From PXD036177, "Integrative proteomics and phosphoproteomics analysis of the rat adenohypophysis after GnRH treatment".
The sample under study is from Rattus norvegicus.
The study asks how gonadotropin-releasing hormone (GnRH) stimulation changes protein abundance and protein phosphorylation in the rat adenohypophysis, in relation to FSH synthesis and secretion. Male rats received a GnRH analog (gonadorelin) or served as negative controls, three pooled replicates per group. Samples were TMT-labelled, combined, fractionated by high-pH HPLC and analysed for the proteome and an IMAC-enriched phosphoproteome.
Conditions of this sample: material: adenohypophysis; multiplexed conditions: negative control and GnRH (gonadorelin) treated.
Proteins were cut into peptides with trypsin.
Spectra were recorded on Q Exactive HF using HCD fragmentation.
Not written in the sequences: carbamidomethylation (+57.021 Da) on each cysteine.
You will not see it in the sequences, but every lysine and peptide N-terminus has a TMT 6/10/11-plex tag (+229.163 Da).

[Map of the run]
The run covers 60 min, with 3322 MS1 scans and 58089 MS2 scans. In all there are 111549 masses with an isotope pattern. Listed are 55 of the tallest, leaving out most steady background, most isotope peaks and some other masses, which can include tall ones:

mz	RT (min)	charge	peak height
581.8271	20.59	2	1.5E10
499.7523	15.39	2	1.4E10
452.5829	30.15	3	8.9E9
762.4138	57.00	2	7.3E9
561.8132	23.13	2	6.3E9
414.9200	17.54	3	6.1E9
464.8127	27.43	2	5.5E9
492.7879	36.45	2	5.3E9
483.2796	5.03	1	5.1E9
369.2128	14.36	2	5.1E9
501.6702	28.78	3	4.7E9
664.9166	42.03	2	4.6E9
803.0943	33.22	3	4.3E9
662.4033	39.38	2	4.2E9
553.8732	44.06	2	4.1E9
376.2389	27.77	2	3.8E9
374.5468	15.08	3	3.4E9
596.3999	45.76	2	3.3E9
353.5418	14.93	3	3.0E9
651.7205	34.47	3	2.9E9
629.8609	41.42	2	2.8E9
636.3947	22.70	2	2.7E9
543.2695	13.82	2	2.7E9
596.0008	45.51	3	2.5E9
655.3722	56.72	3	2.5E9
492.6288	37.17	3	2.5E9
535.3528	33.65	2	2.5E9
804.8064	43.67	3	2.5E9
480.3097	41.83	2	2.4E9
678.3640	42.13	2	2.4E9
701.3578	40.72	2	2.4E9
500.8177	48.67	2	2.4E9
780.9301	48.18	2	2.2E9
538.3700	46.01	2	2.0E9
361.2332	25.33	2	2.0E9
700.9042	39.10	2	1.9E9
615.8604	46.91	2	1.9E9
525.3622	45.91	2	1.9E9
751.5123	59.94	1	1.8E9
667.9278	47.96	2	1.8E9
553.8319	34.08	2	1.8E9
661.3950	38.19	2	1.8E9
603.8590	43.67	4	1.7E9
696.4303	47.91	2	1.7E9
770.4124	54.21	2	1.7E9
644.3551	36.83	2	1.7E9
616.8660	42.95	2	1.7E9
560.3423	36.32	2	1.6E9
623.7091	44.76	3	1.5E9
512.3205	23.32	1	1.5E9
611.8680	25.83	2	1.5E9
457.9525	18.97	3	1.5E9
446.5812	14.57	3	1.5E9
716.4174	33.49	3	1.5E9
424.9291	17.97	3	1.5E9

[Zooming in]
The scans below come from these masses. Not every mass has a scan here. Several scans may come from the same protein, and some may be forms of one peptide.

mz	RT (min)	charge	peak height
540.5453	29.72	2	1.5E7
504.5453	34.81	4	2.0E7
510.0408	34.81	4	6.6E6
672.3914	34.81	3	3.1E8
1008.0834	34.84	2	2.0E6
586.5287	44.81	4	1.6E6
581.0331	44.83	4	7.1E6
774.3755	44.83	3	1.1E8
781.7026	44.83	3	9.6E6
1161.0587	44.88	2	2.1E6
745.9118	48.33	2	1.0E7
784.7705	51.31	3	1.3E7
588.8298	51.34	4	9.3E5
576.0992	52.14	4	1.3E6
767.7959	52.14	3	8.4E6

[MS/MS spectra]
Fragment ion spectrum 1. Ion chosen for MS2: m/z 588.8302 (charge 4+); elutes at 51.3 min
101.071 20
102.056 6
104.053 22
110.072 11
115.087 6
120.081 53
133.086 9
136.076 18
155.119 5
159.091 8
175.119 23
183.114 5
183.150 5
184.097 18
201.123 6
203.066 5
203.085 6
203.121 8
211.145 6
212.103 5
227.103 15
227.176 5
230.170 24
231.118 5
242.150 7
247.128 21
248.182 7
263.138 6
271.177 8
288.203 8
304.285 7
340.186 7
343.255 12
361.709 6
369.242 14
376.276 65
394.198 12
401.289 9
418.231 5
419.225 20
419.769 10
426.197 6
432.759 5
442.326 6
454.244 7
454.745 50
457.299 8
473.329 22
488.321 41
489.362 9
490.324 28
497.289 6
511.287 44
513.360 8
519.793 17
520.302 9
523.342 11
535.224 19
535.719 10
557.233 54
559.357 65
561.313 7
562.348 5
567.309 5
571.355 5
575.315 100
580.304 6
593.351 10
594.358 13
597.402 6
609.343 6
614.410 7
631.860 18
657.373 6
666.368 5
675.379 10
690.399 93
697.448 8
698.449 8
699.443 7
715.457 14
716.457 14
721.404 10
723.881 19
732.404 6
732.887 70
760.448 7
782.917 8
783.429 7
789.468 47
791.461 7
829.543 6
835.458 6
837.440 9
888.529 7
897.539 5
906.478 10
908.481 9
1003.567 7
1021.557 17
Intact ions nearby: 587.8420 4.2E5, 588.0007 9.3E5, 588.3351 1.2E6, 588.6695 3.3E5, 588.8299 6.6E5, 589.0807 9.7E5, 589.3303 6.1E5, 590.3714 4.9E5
Fragment assignments: y1 +R at 175.119, y2 +L at 288.203, y3 +L at 401.289, y4 +S at 488.321, y5 +A at 559.357, y6 +M at 690.399, y7 +V at 789.468, y8 +V at 888.529, y9 +D at 1003.567, y12^2+ +QIS at 666.368, b2 +VQ at 457.299, b3 +H at 594.358, b4^2+ +Q at 361.709, b5 +D at 837.440, b5^2+ at 419.225, b6 +A at 908.481, b6^2+ at 454.745, b7 +L at 1021.557, b7^2+ at 511.287, b8^2+ +Q at 575.315, b9^2+ +I at 631.860, b10^2+ +S at 675.379, b11^2+ +D at 732.887, y2-17 at 271.177, y12-18^2+ at 657.373, b11-18^2+ at 723.881, internal IS-18 at 183.114, internal IS at 201.123, internal SD at 203.066, internal MA at 203.085, internal VM-28 at 203.121, internal LL at 227.176, internal VM at 231.118, internal LQ at 242.150, imm Q at 101.071, imm M at 104.053, imm H at 110.072, intact tag at 230.170
Putative IDs:
1. VQHQDALQISDVVMASLLR	99%

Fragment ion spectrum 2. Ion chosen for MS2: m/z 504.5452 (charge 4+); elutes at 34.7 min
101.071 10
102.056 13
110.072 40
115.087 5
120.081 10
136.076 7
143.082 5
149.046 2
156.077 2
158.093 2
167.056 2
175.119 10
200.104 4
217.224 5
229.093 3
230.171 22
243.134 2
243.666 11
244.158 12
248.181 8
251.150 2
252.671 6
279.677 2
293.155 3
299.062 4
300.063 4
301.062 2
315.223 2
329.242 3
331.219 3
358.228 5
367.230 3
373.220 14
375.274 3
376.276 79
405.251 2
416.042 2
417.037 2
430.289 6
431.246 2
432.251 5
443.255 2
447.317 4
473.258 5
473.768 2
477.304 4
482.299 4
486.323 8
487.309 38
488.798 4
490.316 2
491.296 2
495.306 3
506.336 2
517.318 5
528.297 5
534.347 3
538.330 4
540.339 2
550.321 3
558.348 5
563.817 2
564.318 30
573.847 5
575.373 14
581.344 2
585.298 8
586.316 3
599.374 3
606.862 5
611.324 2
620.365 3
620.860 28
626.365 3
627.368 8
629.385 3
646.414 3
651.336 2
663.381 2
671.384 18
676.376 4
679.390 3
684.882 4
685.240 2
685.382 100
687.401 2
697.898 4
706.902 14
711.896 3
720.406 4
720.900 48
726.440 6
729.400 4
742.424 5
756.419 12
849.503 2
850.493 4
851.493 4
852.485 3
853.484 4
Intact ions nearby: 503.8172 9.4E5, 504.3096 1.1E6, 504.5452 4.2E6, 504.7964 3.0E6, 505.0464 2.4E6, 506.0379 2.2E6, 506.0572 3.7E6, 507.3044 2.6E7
Fragment assignments: y1 +K at 376.276, y2^2+ +Q at 252.671, y3 +A at 575.373, y4 +A at 646.414, b1 +T at 331.219, b2 +V at 430.289, b3 +S at 517.318, b5 +PD at 729.400, b6^2+ +R at 443.255, b8^2+ +LE at 564.318, b9^2+ +L at 620.860, b10^2+ +E at 685.382, b11^2+ +A at 720.900, b12^2+ +A at 756.419, y2-18 at 486.323, y2-17 at 487.309, y2-17^2+ at 244.158, y3-17 at 558.348, y3-17^2+ at 279.677, y4-17 at 629.385, b10-18^2+ at 676.376, b11-18^2+ at 711.896, internal AA-28 at 115.087, internal AA at 143.082, internal AQ at 200.104, internal LE at 243.134, imm Q at 101.071, imm E at 102.056, intact tag at 230.171
Putative IDs:
1. TVSPDRLELEAAQK	99%

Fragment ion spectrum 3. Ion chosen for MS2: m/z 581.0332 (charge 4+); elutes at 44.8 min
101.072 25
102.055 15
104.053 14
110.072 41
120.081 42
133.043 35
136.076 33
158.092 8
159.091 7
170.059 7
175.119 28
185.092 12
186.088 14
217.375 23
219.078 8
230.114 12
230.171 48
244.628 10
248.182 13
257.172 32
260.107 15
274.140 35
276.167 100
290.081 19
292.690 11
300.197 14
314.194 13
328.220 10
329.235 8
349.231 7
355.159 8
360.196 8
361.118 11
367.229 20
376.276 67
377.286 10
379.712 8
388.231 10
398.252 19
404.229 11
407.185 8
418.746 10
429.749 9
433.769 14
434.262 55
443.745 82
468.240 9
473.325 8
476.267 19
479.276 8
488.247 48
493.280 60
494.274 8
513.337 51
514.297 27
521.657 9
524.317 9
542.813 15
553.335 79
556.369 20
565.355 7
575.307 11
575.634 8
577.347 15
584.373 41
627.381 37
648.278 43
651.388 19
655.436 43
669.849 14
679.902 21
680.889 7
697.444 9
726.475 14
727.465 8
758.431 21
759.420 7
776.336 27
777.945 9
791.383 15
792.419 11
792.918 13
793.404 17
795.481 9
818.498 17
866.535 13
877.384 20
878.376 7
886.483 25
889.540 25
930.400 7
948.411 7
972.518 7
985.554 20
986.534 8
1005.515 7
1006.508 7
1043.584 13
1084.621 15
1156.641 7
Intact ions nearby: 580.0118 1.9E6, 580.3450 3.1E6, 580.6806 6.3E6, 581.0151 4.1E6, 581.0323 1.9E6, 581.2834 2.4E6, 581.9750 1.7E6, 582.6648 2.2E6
Fragment assignments: y1 +R at 175.119, y2 +T at 276.167, y4 +PD at 488.247, y4^2+ at 244.628, y5 +C at 648.278, y6 +Q at 776.336, y7 +T at 877.384, b1 +H at 367.229, b2 +F at 514.297, b3 +I at 627.381, b3^2+ at 314.194, b4 +M at 758.431, b4^2+ at 379.712, b5 +Q at 886.483, b5^2+ at 443.745, b6 +V at 985.554, b6^2+ at 493.280, b7 +V at 1084.621, b7^2+ at 542.813, y1-17 at 158.092, internal CEA at 361.118, imm Q at 101.072, imm E at 102.055, imm M at 104.053, imm H at 110.072, imm F at 120.081, imm C(cam) at 133.043, intact tag at 230.171
Putative IDs:
1. HFIMQVVCEATQCPDTR	99%

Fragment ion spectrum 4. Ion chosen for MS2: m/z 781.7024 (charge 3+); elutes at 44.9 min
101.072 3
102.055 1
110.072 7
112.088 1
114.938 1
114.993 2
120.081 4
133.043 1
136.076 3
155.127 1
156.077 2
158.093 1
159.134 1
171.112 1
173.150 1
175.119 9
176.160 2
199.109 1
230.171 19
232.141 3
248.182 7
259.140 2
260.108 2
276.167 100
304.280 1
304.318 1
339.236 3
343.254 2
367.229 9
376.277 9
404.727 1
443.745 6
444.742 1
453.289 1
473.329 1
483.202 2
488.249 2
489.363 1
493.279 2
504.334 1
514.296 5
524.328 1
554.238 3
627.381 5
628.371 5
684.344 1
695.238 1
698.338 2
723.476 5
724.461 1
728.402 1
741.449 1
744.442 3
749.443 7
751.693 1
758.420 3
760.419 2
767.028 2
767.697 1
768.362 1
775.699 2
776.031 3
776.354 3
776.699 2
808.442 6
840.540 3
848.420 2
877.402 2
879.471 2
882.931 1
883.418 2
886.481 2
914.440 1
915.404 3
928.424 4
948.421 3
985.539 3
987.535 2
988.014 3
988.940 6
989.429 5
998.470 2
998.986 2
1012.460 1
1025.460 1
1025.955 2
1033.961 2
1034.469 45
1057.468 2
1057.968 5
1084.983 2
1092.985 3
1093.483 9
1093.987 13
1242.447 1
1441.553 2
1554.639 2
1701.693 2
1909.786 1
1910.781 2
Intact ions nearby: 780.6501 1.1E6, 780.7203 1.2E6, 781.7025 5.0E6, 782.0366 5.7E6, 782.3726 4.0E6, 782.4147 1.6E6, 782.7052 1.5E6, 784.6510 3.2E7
Against scan 3, this peptide measures about 21.98 Da heavier. The peaks in common include that scan's b4, b5, b5^2+, b6, b6^2+, y1, y2 and y4.
Fragment assignments: y1 +R at 175.119, y2 +T at 276.167, y4 +PD at 488.249, y8 at 948.421, y15^2+ at 915.404, y16^2+ +F at 988.940, b1 +H at 367.229, b2 +F at 514.296, b3 +I at 627.381, b4 +M at 758.420, b5 +Q at 886.481, b5^2+ at 443.745, b6 +V at 985.539, b6^2+ at 493.279, b9^2+ +VCE(na) at 698.338, b12^2+ +ATQ at 848.420, b13^2+ +C at 928.424, b15^2+ +PD at 1034.469, b16^2+ +T at 1084.983, y1-17 at 158.093, y2-17 at 259.140, y10-17 at 1242.447, b15-18^2+ at 1025.460, b15-17^2+ at 1025.955, a1 at 339.236, p-18^3+ at 775.699, p-17^3+ at 776.031, internal MQ at 260.108, imm Q at 101.072, imm H at 110.072, imm R-17 at 112.088, imm F at 120.081, imm C(cam) at 133.043, intact tag at 230.171
Putative IDs:
1. HFIMQVVCEATQCPDTR, carrying a sodium ion in place of a proton (+21.982 Da) at an undetermined site	90%

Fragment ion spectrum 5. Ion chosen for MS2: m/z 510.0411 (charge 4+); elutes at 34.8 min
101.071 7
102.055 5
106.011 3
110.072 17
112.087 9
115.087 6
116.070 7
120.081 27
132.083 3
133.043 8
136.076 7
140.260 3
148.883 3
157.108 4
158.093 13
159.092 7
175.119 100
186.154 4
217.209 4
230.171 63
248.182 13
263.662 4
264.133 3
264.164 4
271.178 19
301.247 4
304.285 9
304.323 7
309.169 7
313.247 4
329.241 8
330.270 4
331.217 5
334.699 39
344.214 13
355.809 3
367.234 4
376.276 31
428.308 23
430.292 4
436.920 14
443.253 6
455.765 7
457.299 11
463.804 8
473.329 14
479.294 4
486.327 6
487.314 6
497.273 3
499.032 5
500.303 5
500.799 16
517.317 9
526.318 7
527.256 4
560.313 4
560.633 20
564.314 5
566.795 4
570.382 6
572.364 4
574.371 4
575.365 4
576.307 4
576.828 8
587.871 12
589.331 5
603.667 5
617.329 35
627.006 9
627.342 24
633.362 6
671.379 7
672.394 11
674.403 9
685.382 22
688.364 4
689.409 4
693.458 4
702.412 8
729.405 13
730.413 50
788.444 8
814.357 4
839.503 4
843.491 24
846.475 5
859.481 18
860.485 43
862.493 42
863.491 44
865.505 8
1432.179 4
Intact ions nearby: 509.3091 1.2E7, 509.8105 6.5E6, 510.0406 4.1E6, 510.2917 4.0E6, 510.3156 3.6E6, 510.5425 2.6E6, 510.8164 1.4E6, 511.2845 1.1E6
Fragment assignments: nothing assigned
Putative IDs: unidentified

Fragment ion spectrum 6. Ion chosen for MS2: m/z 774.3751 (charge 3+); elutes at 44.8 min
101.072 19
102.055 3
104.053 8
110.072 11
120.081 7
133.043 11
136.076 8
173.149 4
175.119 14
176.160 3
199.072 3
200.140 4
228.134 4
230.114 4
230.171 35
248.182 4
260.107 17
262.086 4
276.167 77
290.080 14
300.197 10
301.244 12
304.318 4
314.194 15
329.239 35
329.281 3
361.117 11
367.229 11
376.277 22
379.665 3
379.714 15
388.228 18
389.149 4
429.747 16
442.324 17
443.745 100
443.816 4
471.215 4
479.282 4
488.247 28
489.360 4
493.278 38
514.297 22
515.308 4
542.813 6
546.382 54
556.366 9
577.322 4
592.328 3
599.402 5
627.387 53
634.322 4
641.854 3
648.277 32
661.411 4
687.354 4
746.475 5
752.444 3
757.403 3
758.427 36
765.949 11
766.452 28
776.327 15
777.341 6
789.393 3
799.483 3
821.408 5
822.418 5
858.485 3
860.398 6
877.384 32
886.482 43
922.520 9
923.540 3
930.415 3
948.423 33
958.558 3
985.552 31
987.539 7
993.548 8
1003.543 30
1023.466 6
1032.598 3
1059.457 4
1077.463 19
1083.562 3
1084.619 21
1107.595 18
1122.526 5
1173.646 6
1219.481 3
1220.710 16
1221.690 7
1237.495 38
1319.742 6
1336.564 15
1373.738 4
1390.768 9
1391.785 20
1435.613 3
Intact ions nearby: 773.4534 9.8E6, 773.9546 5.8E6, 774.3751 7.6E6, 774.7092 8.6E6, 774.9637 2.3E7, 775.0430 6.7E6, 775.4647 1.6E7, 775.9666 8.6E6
The same neutral mass as scan 3, at another charge and at about the same time. The peaks in common include that scan's b6^2+, b7, b7^2+, y1, y2, y4, y5 and y7.
Fragment assignments: y1 +R at 175.119, y2 +T at 276.167, y4 +PD at 488.247, y5 +C at 648.277, y7 +TQ at 877.384, y8 +A at 948.423, y9 +E at 1077.463, y10 +C at 1237.495, y11 +V at 1336.564, b1 +H at 367.229, b2 +F at 514.297, b3 +I at 627.387, b3^2+ at 314.194, b4 +M at 758.427, b4^2+ at 379.714, b5 +Q at 886.482, b5^2+ at 443.745, b6 +V at 985.552, b6^2+ at 493.278, b7 +V at 1084.619, b7^2+ at 542.813, b9^2+ +CE at 687.354, y4-17 at 471.215, y6-18^2+ at 379.665, y8-18 at 930.415, y9-18 at 1059.457, y10-18 at 1219.481, a5 at 858.485, internal QV-28 at 200.140, internal QV at 228.134, internal TQ at 230.114, internal MQ at 260.107, internal CE-28 at 262.086, internal CE at 290.080, internal CEA at 361.117, internal VCE at 389.149, imm Q at 101.072, imm E at 102.055, imm M at 104.053, imm H at 110.072, imm F at 120.081, imm C(cam) at 133.043, intact tag at 230.171
Putative IDs:
1. HFIMQVVCEATQCPDTR	99%
Looks chimeric with: VINAFNDGLK, 2+, precursor 774.96. Ions: y1 at 376.277, b2 at 442.324, y2 at 489.360, y3 at 546.382, b3 at 556.366, y4 at 661.411, y6 at 922.520, b7 at 1003.543, y8 at 1107.595, b9 at 1173.646

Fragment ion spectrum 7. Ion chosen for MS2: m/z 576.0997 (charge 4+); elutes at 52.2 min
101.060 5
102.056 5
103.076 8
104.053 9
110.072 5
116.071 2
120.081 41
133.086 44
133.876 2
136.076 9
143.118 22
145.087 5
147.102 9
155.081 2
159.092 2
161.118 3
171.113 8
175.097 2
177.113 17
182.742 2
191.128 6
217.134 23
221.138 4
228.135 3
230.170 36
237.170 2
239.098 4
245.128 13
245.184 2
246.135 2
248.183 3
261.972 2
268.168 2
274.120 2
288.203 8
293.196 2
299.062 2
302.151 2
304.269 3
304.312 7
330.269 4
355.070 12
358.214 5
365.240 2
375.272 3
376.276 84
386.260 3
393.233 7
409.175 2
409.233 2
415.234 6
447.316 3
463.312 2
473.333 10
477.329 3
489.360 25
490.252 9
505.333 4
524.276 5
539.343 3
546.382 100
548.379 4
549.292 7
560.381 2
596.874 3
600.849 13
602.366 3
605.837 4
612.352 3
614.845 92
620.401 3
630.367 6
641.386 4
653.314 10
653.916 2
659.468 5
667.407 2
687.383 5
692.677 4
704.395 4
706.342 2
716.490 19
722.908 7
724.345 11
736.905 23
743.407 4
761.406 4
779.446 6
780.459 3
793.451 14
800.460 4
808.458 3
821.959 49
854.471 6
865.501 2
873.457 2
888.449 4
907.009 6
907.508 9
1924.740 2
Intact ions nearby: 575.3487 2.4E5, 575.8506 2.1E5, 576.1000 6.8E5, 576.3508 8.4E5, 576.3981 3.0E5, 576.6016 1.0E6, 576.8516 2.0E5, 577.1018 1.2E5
Fragment assignments: y1 +K at 376.276, y2 +L at 489.360, y2^2+ at 245.184, y3 +G at 546.382, y4 +I at 659.468, y5 +G at 716.490, b1 +Y at 393.233, b2 +M at 524.276, b3 +E at 653.314, b6^2+ +AFK at 614.845, b8^2+ +PF at 736.905, b9^2+ +L at 793.451, b10^2+ +G at 821.959, b12^2+ +IG at 907.009, b4-18 at 706.342, b6-18^2+ at 605.837, a1 at 365.240, internal LG-28 at 143.118, internal LG at 171.113, internal PF-28 at 217.134, internal GIG at 228.135, internal PF at 245.128, internal PFL at 358.214, internal PFLG at 415.234, internal FK at 505.333, imm E at 102.056, imm M at 104.053, imm F at 120.081, imm Y at 136.076, intact tag at 230.170, b12^2+ M+1 at 907.508
Putative IDs:
1. YMEAFKPFLGIGLK	99%

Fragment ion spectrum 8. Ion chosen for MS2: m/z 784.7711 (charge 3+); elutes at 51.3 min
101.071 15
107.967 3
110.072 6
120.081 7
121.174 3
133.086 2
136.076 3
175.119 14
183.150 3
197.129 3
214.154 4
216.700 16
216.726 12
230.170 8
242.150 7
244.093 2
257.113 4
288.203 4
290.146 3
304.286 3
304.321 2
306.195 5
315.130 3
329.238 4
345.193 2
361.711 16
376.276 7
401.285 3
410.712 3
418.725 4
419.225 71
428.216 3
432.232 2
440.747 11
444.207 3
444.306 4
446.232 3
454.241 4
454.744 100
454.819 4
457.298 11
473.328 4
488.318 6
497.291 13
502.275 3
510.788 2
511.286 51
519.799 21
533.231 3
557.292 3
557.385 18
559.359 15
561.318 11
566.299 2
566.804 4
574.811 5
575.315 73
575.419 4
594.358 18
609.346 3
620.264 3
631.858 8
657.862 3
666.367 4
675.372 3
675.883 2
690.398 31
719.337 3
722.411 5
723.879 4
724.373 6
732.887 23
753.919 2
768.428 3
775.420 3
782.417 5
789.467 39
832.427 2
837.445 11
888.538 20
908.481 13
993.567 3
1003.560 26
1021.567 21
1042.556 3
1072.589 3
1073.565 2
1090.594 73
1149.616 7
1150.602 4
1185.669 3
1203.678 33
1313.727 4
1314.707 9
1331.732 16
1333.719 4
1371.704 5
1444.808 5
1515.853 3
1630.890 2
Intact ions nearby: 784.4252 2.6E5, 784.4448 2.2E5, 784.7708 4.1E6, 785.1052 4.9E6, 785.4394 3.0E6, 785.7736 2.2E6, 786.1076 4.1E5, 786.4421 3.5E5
The same neutral mass as scan 1, at another charge and at about the same time. Recurring here: that scan's y3, y4, y5, y6, y7, y8, y9 and y12^2+.
Fragment assignments: y1 +R at 175.119, y2 +L at 288.203, y3 +L at 401.285, y4 +S at 488.318, y5 +A at 559.359, y6 +M at 690.398, y7 +V at 789.467, y8 +V at 888.538, y9 +D at 1003.560, y10 +S at 1090.594, y11 +I at 1203.678, y12 +Q at 1331.732, y12^2+ at 666.367, y13 +L at 1444.808, y14 +A at 1515.853, y15 +D at 1630.890, b1 +V at 329.238, b2 +Q at 457.298, b3 +H at 594.358, b4 +Q at 722.411, b4^2+ at 361.711, b5 +D at 837.445, b5^2+ at 419.225, b6 +A at 908.481, b6^2+ at 454.744, b7 +L at 1021.567, b7^2+ at 511.286, b8 +Q at 1149.616, b8^2+ at 575.315, b9^2+ +I at 631.858, b10^2+ +S at 675.372, b11^2+ +D at 732.887, b12^2+ +V at 782.417, y10-18 at 1072.589, y10-17 at 1073.565, y11-18 at 1185.669, y12-18 at 1313.727, y12-17 at 1314.707, y12-17^2+ at 657.862, b5-17^2+ at 410.712, b6-17^2+ at 446.232, b8-17^2+ at 566.804, b11-18^2+ at 723.879, b11-17^2+ at 724.373, a7 at 993.567, internal LQ-28 at 214.154, internal LQ at 242.150, internal QD at 244.093, internal QDA at 315.130, internal QDAL at 428.216, internal QISD at 444.207, imm Q at 101.071, imm H at 110.072, intact tag at 230.170
Putative IDs:
1. VQHQDALQISDVVMASLLR	99%

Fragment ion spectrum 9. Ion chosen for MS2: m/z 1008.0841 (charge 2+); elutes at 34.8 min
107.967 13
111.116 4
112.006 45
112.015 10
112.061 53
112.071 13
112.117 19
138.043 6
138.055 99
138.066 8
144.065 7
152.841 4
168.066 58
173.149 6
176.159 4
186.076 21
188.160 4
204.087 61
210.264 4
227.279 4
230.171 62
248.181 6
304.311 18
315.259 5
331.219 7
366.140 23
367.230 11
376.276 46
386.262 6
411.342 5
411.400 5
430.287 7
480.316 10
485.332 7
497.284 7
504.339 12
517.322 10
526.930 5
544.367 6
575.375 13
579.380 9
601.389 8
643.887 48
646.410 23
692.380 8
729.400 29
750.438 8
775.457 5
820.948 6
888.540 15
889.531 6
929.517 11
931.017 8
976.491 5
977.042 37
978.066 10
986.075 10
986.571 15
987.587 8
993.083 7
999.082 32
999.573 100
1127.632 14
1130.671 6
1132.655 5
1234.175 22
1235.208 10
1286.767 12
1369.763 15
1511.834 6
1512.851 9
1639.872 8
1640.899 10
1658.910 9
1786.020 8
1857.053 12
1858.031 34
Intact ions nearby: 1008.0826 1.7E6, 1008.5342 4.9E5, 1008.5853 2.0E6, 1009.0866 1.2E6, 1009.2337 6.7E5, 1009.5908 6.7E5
The same neutral mass as scan 2, at another charge and at about the same time. The peaks in common include that scan's b1, b2, b3, b5, y1, y3 and y4.
Fragment assignments: y1 +K at 376.276, y2 +Q at 504.339, y3 +A at 575.375, y4 +A at 646.410, y5 +E at 775.457, y6 +L at 888.540, y8 +LE at 1130.671, y9 +R at 1286.767, y9^2+ at 643.887, b1 +T at 331.219, b2 +V at 430.287, b3 +S at 517.322, b5 +PD at 729.400, b8 +RLE at 1127.632, b10 +LE at 1369.763, b12 +AA at 1511.834, b13 +Q at 1639.872, p-18^2+ at 999.082, p-17^2+ at 999.573, intact tag at 230.171, b12 M+1 at 1512.851
Putative IDs:
1. TVSPDRLELEAAQK	99%

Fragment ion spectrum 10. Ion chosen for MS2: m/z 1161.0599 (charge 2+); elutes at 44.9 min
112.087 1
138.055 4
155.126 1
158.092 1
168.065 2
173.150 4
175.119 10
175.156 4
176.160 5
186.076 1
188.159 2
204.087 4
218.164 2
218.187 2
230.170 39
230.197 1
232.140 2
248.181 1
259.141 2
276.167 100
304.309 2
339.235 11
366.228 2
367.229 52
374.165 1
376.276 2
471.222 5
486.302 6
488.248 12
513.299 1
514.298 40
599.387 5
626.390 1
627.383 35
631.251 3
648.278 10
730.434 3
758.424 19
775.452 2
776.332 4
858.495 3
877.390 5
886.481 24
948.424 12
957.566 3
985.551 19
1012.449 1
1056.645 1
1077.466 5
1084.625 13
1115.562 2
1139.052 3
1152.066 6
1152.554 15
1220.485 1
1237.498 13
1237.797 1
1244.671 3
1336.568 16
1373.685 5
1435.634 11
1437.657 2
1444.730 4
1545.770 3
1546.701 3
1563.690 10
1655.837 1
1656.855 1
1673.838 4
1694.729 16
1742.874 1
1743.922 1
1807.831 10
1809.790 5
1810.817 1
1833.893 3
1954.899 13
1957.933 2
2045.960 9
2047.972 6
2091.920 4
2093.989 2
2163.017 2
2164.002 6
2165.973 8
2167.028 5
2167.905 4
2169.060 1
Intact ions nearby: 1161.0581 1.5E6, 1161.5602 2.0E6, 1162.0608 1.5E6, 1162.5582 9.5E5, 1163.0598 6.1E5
Same neutral mass as scan 3, in a different charge state and at about the same time. Shared peaks include that scan's b6, b7, y1, y2, y4, y5, y6 and y7.
Fragment assignments: y1 +R at 175.119, y2 +T at 276.167, y4 +PD at 488.248, y5 +C at 648.278, y6 +Q at 776.332, y7 +T at 877.390, y8 +A at 948.424, y9 +E at 1077.466, y10 +C at 1237.498, y11 +V at 1336.568, y12 +V at 1435.634, y13 +Q at 1563.690, y14 +M at 1694.729, y15 +I at 1807.831, y16 +F at 1954.899, b1 +H at 367.229, b2 +F at 514.298, b3 +I at 627.383, b4 +M at 758.424, b5 +Q at 886.481, b6 +V at 985.551, b7 +V at 1084.625, b9 +CE at 1373.685, b10 +A at 1444.730, b11 +T at 1545.770, b12 +Q at 1673.838, b15 +CPD at 2045.960, y1-17 at 158.092, y2-17 at 259.141, y3-17 at 374.165, y4-17 at 471.222, y5-17 at 631.251, b12-18 at 1655.837, a1 at 339.235, a2 at 486.302, a3 at 599.387, a4 at 730.434, p-18^2+ at 1152.066, p-17^2+ at 1152.554, imm R-17 at 112.087, intact tag at 230.170
Putative IDs:
1. HFIMQVVCEATQCPDTR	99%

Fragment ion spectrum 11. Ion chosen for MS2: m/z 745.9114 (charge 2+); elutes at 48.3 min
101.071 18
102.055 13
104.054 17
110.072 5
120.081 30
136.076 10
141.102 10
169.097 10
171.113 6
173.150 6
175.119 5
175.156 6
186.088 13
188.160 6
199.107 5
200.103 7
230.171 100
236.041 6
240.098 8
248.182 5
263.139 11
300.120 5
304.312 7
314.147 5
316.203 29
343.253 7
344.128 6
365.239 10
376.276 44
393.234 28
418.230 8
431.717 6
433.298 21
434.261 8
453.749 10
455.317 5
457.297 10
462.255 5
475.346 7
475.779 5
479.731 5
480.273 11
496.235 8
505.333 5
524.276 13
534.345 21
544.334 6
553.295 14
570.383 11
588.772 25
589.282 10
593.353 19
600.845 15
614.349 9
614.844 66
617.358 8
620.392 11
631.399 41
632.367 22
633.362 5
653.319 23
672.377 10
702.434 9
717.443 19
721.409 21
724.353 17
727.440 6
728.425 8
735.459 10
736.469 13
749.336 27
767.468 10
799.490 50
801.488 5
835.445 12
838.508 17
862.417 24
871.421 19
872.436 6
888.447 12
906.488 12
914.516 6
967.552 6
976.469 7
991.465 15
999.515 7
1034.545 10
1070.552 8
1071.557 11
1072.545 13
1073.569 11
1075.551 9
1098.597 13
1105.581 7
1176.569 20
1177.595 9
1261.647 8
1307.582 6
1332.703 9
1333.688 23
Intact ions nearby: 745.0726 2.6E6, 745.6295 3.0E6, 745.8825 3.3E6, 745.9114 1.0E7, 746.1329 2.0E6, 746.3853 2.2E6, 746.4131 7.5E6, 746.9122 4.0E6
Against scan 7, this peptide measures about 810.56 Da lighter. The peaks in common include that scan's b1, b2, b3 and b6^2+.
Fragment assignments: y2 +PF at 263.139, y3 +K at 620.392, y4 +F at 767.468, y5 +A at 838.508, y6 +E at 967.552, y7 +M at 1098.597, b1 +Y at 393.234, b2 +M at 524.276, b3 +E at 653.319, b4 +A at 724.353, b5 +F at 871.421, b6^2+ +K at 614.844, a1 at 365.239, imm E at 102.055, imm M at 104.054, imm F at 120.081, imm Y at 136.076, intact tag at 230.171
Putative IDs:
1. YMEAFKPF	98%

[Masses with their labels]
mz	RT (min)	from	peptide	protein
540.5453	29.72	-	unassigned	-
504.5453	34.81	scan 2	TVSPDRLELEAAQK	Kpnb1
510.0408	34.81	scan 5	unassigned	-
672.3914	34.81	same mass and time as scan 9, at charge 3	TVSPDRLELEAAQK	Kpnb1
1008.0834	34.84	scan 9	TVSPDRLELEAAQK	Kpnb1
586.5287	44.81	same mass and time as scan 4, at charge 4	HFIMQVVCEATQCPDTR + a sodium ion in place of a proton (+21.982 Da) (site open)	Kpnb1
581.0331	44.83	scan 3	HFIMQVVCEATQCPDTR	Kpnb1
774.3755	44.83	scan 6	HFIMQVVCEATQCPDTR	Kpnb1
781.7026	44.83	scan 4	HFIMQVVCEATQCPDTR with a sodium ion in place of a proton (+21.982 Da); the site is not settled	Kpnb1
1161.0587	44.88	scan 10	HFIMQVVCEATQCPDTR	Kpnb1
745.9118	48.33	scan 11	YMEAFKPF	Kpnb1
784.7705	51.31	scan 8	VQHQDALQISDVVMASLLR	Kpnb1
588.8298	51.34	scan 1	VQHQDALQISDVVMASLLR	Kpnb1
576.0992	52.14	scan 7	YMEAFKPFLGIGLK	Kpnb1
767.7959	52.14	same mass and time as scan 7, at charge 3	YMEAFKPFLGIGLK	Kpnb1

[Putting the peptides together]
- Scans 1, 2, 3, 4, 6, 7, 8, 9, 10 and 11: 5 peptides of Importin subunit beta-1 (Kpnb1, P52296). These scans cover residues 10-23, 215-231, 594-612 and 645-658 of its 875 residues.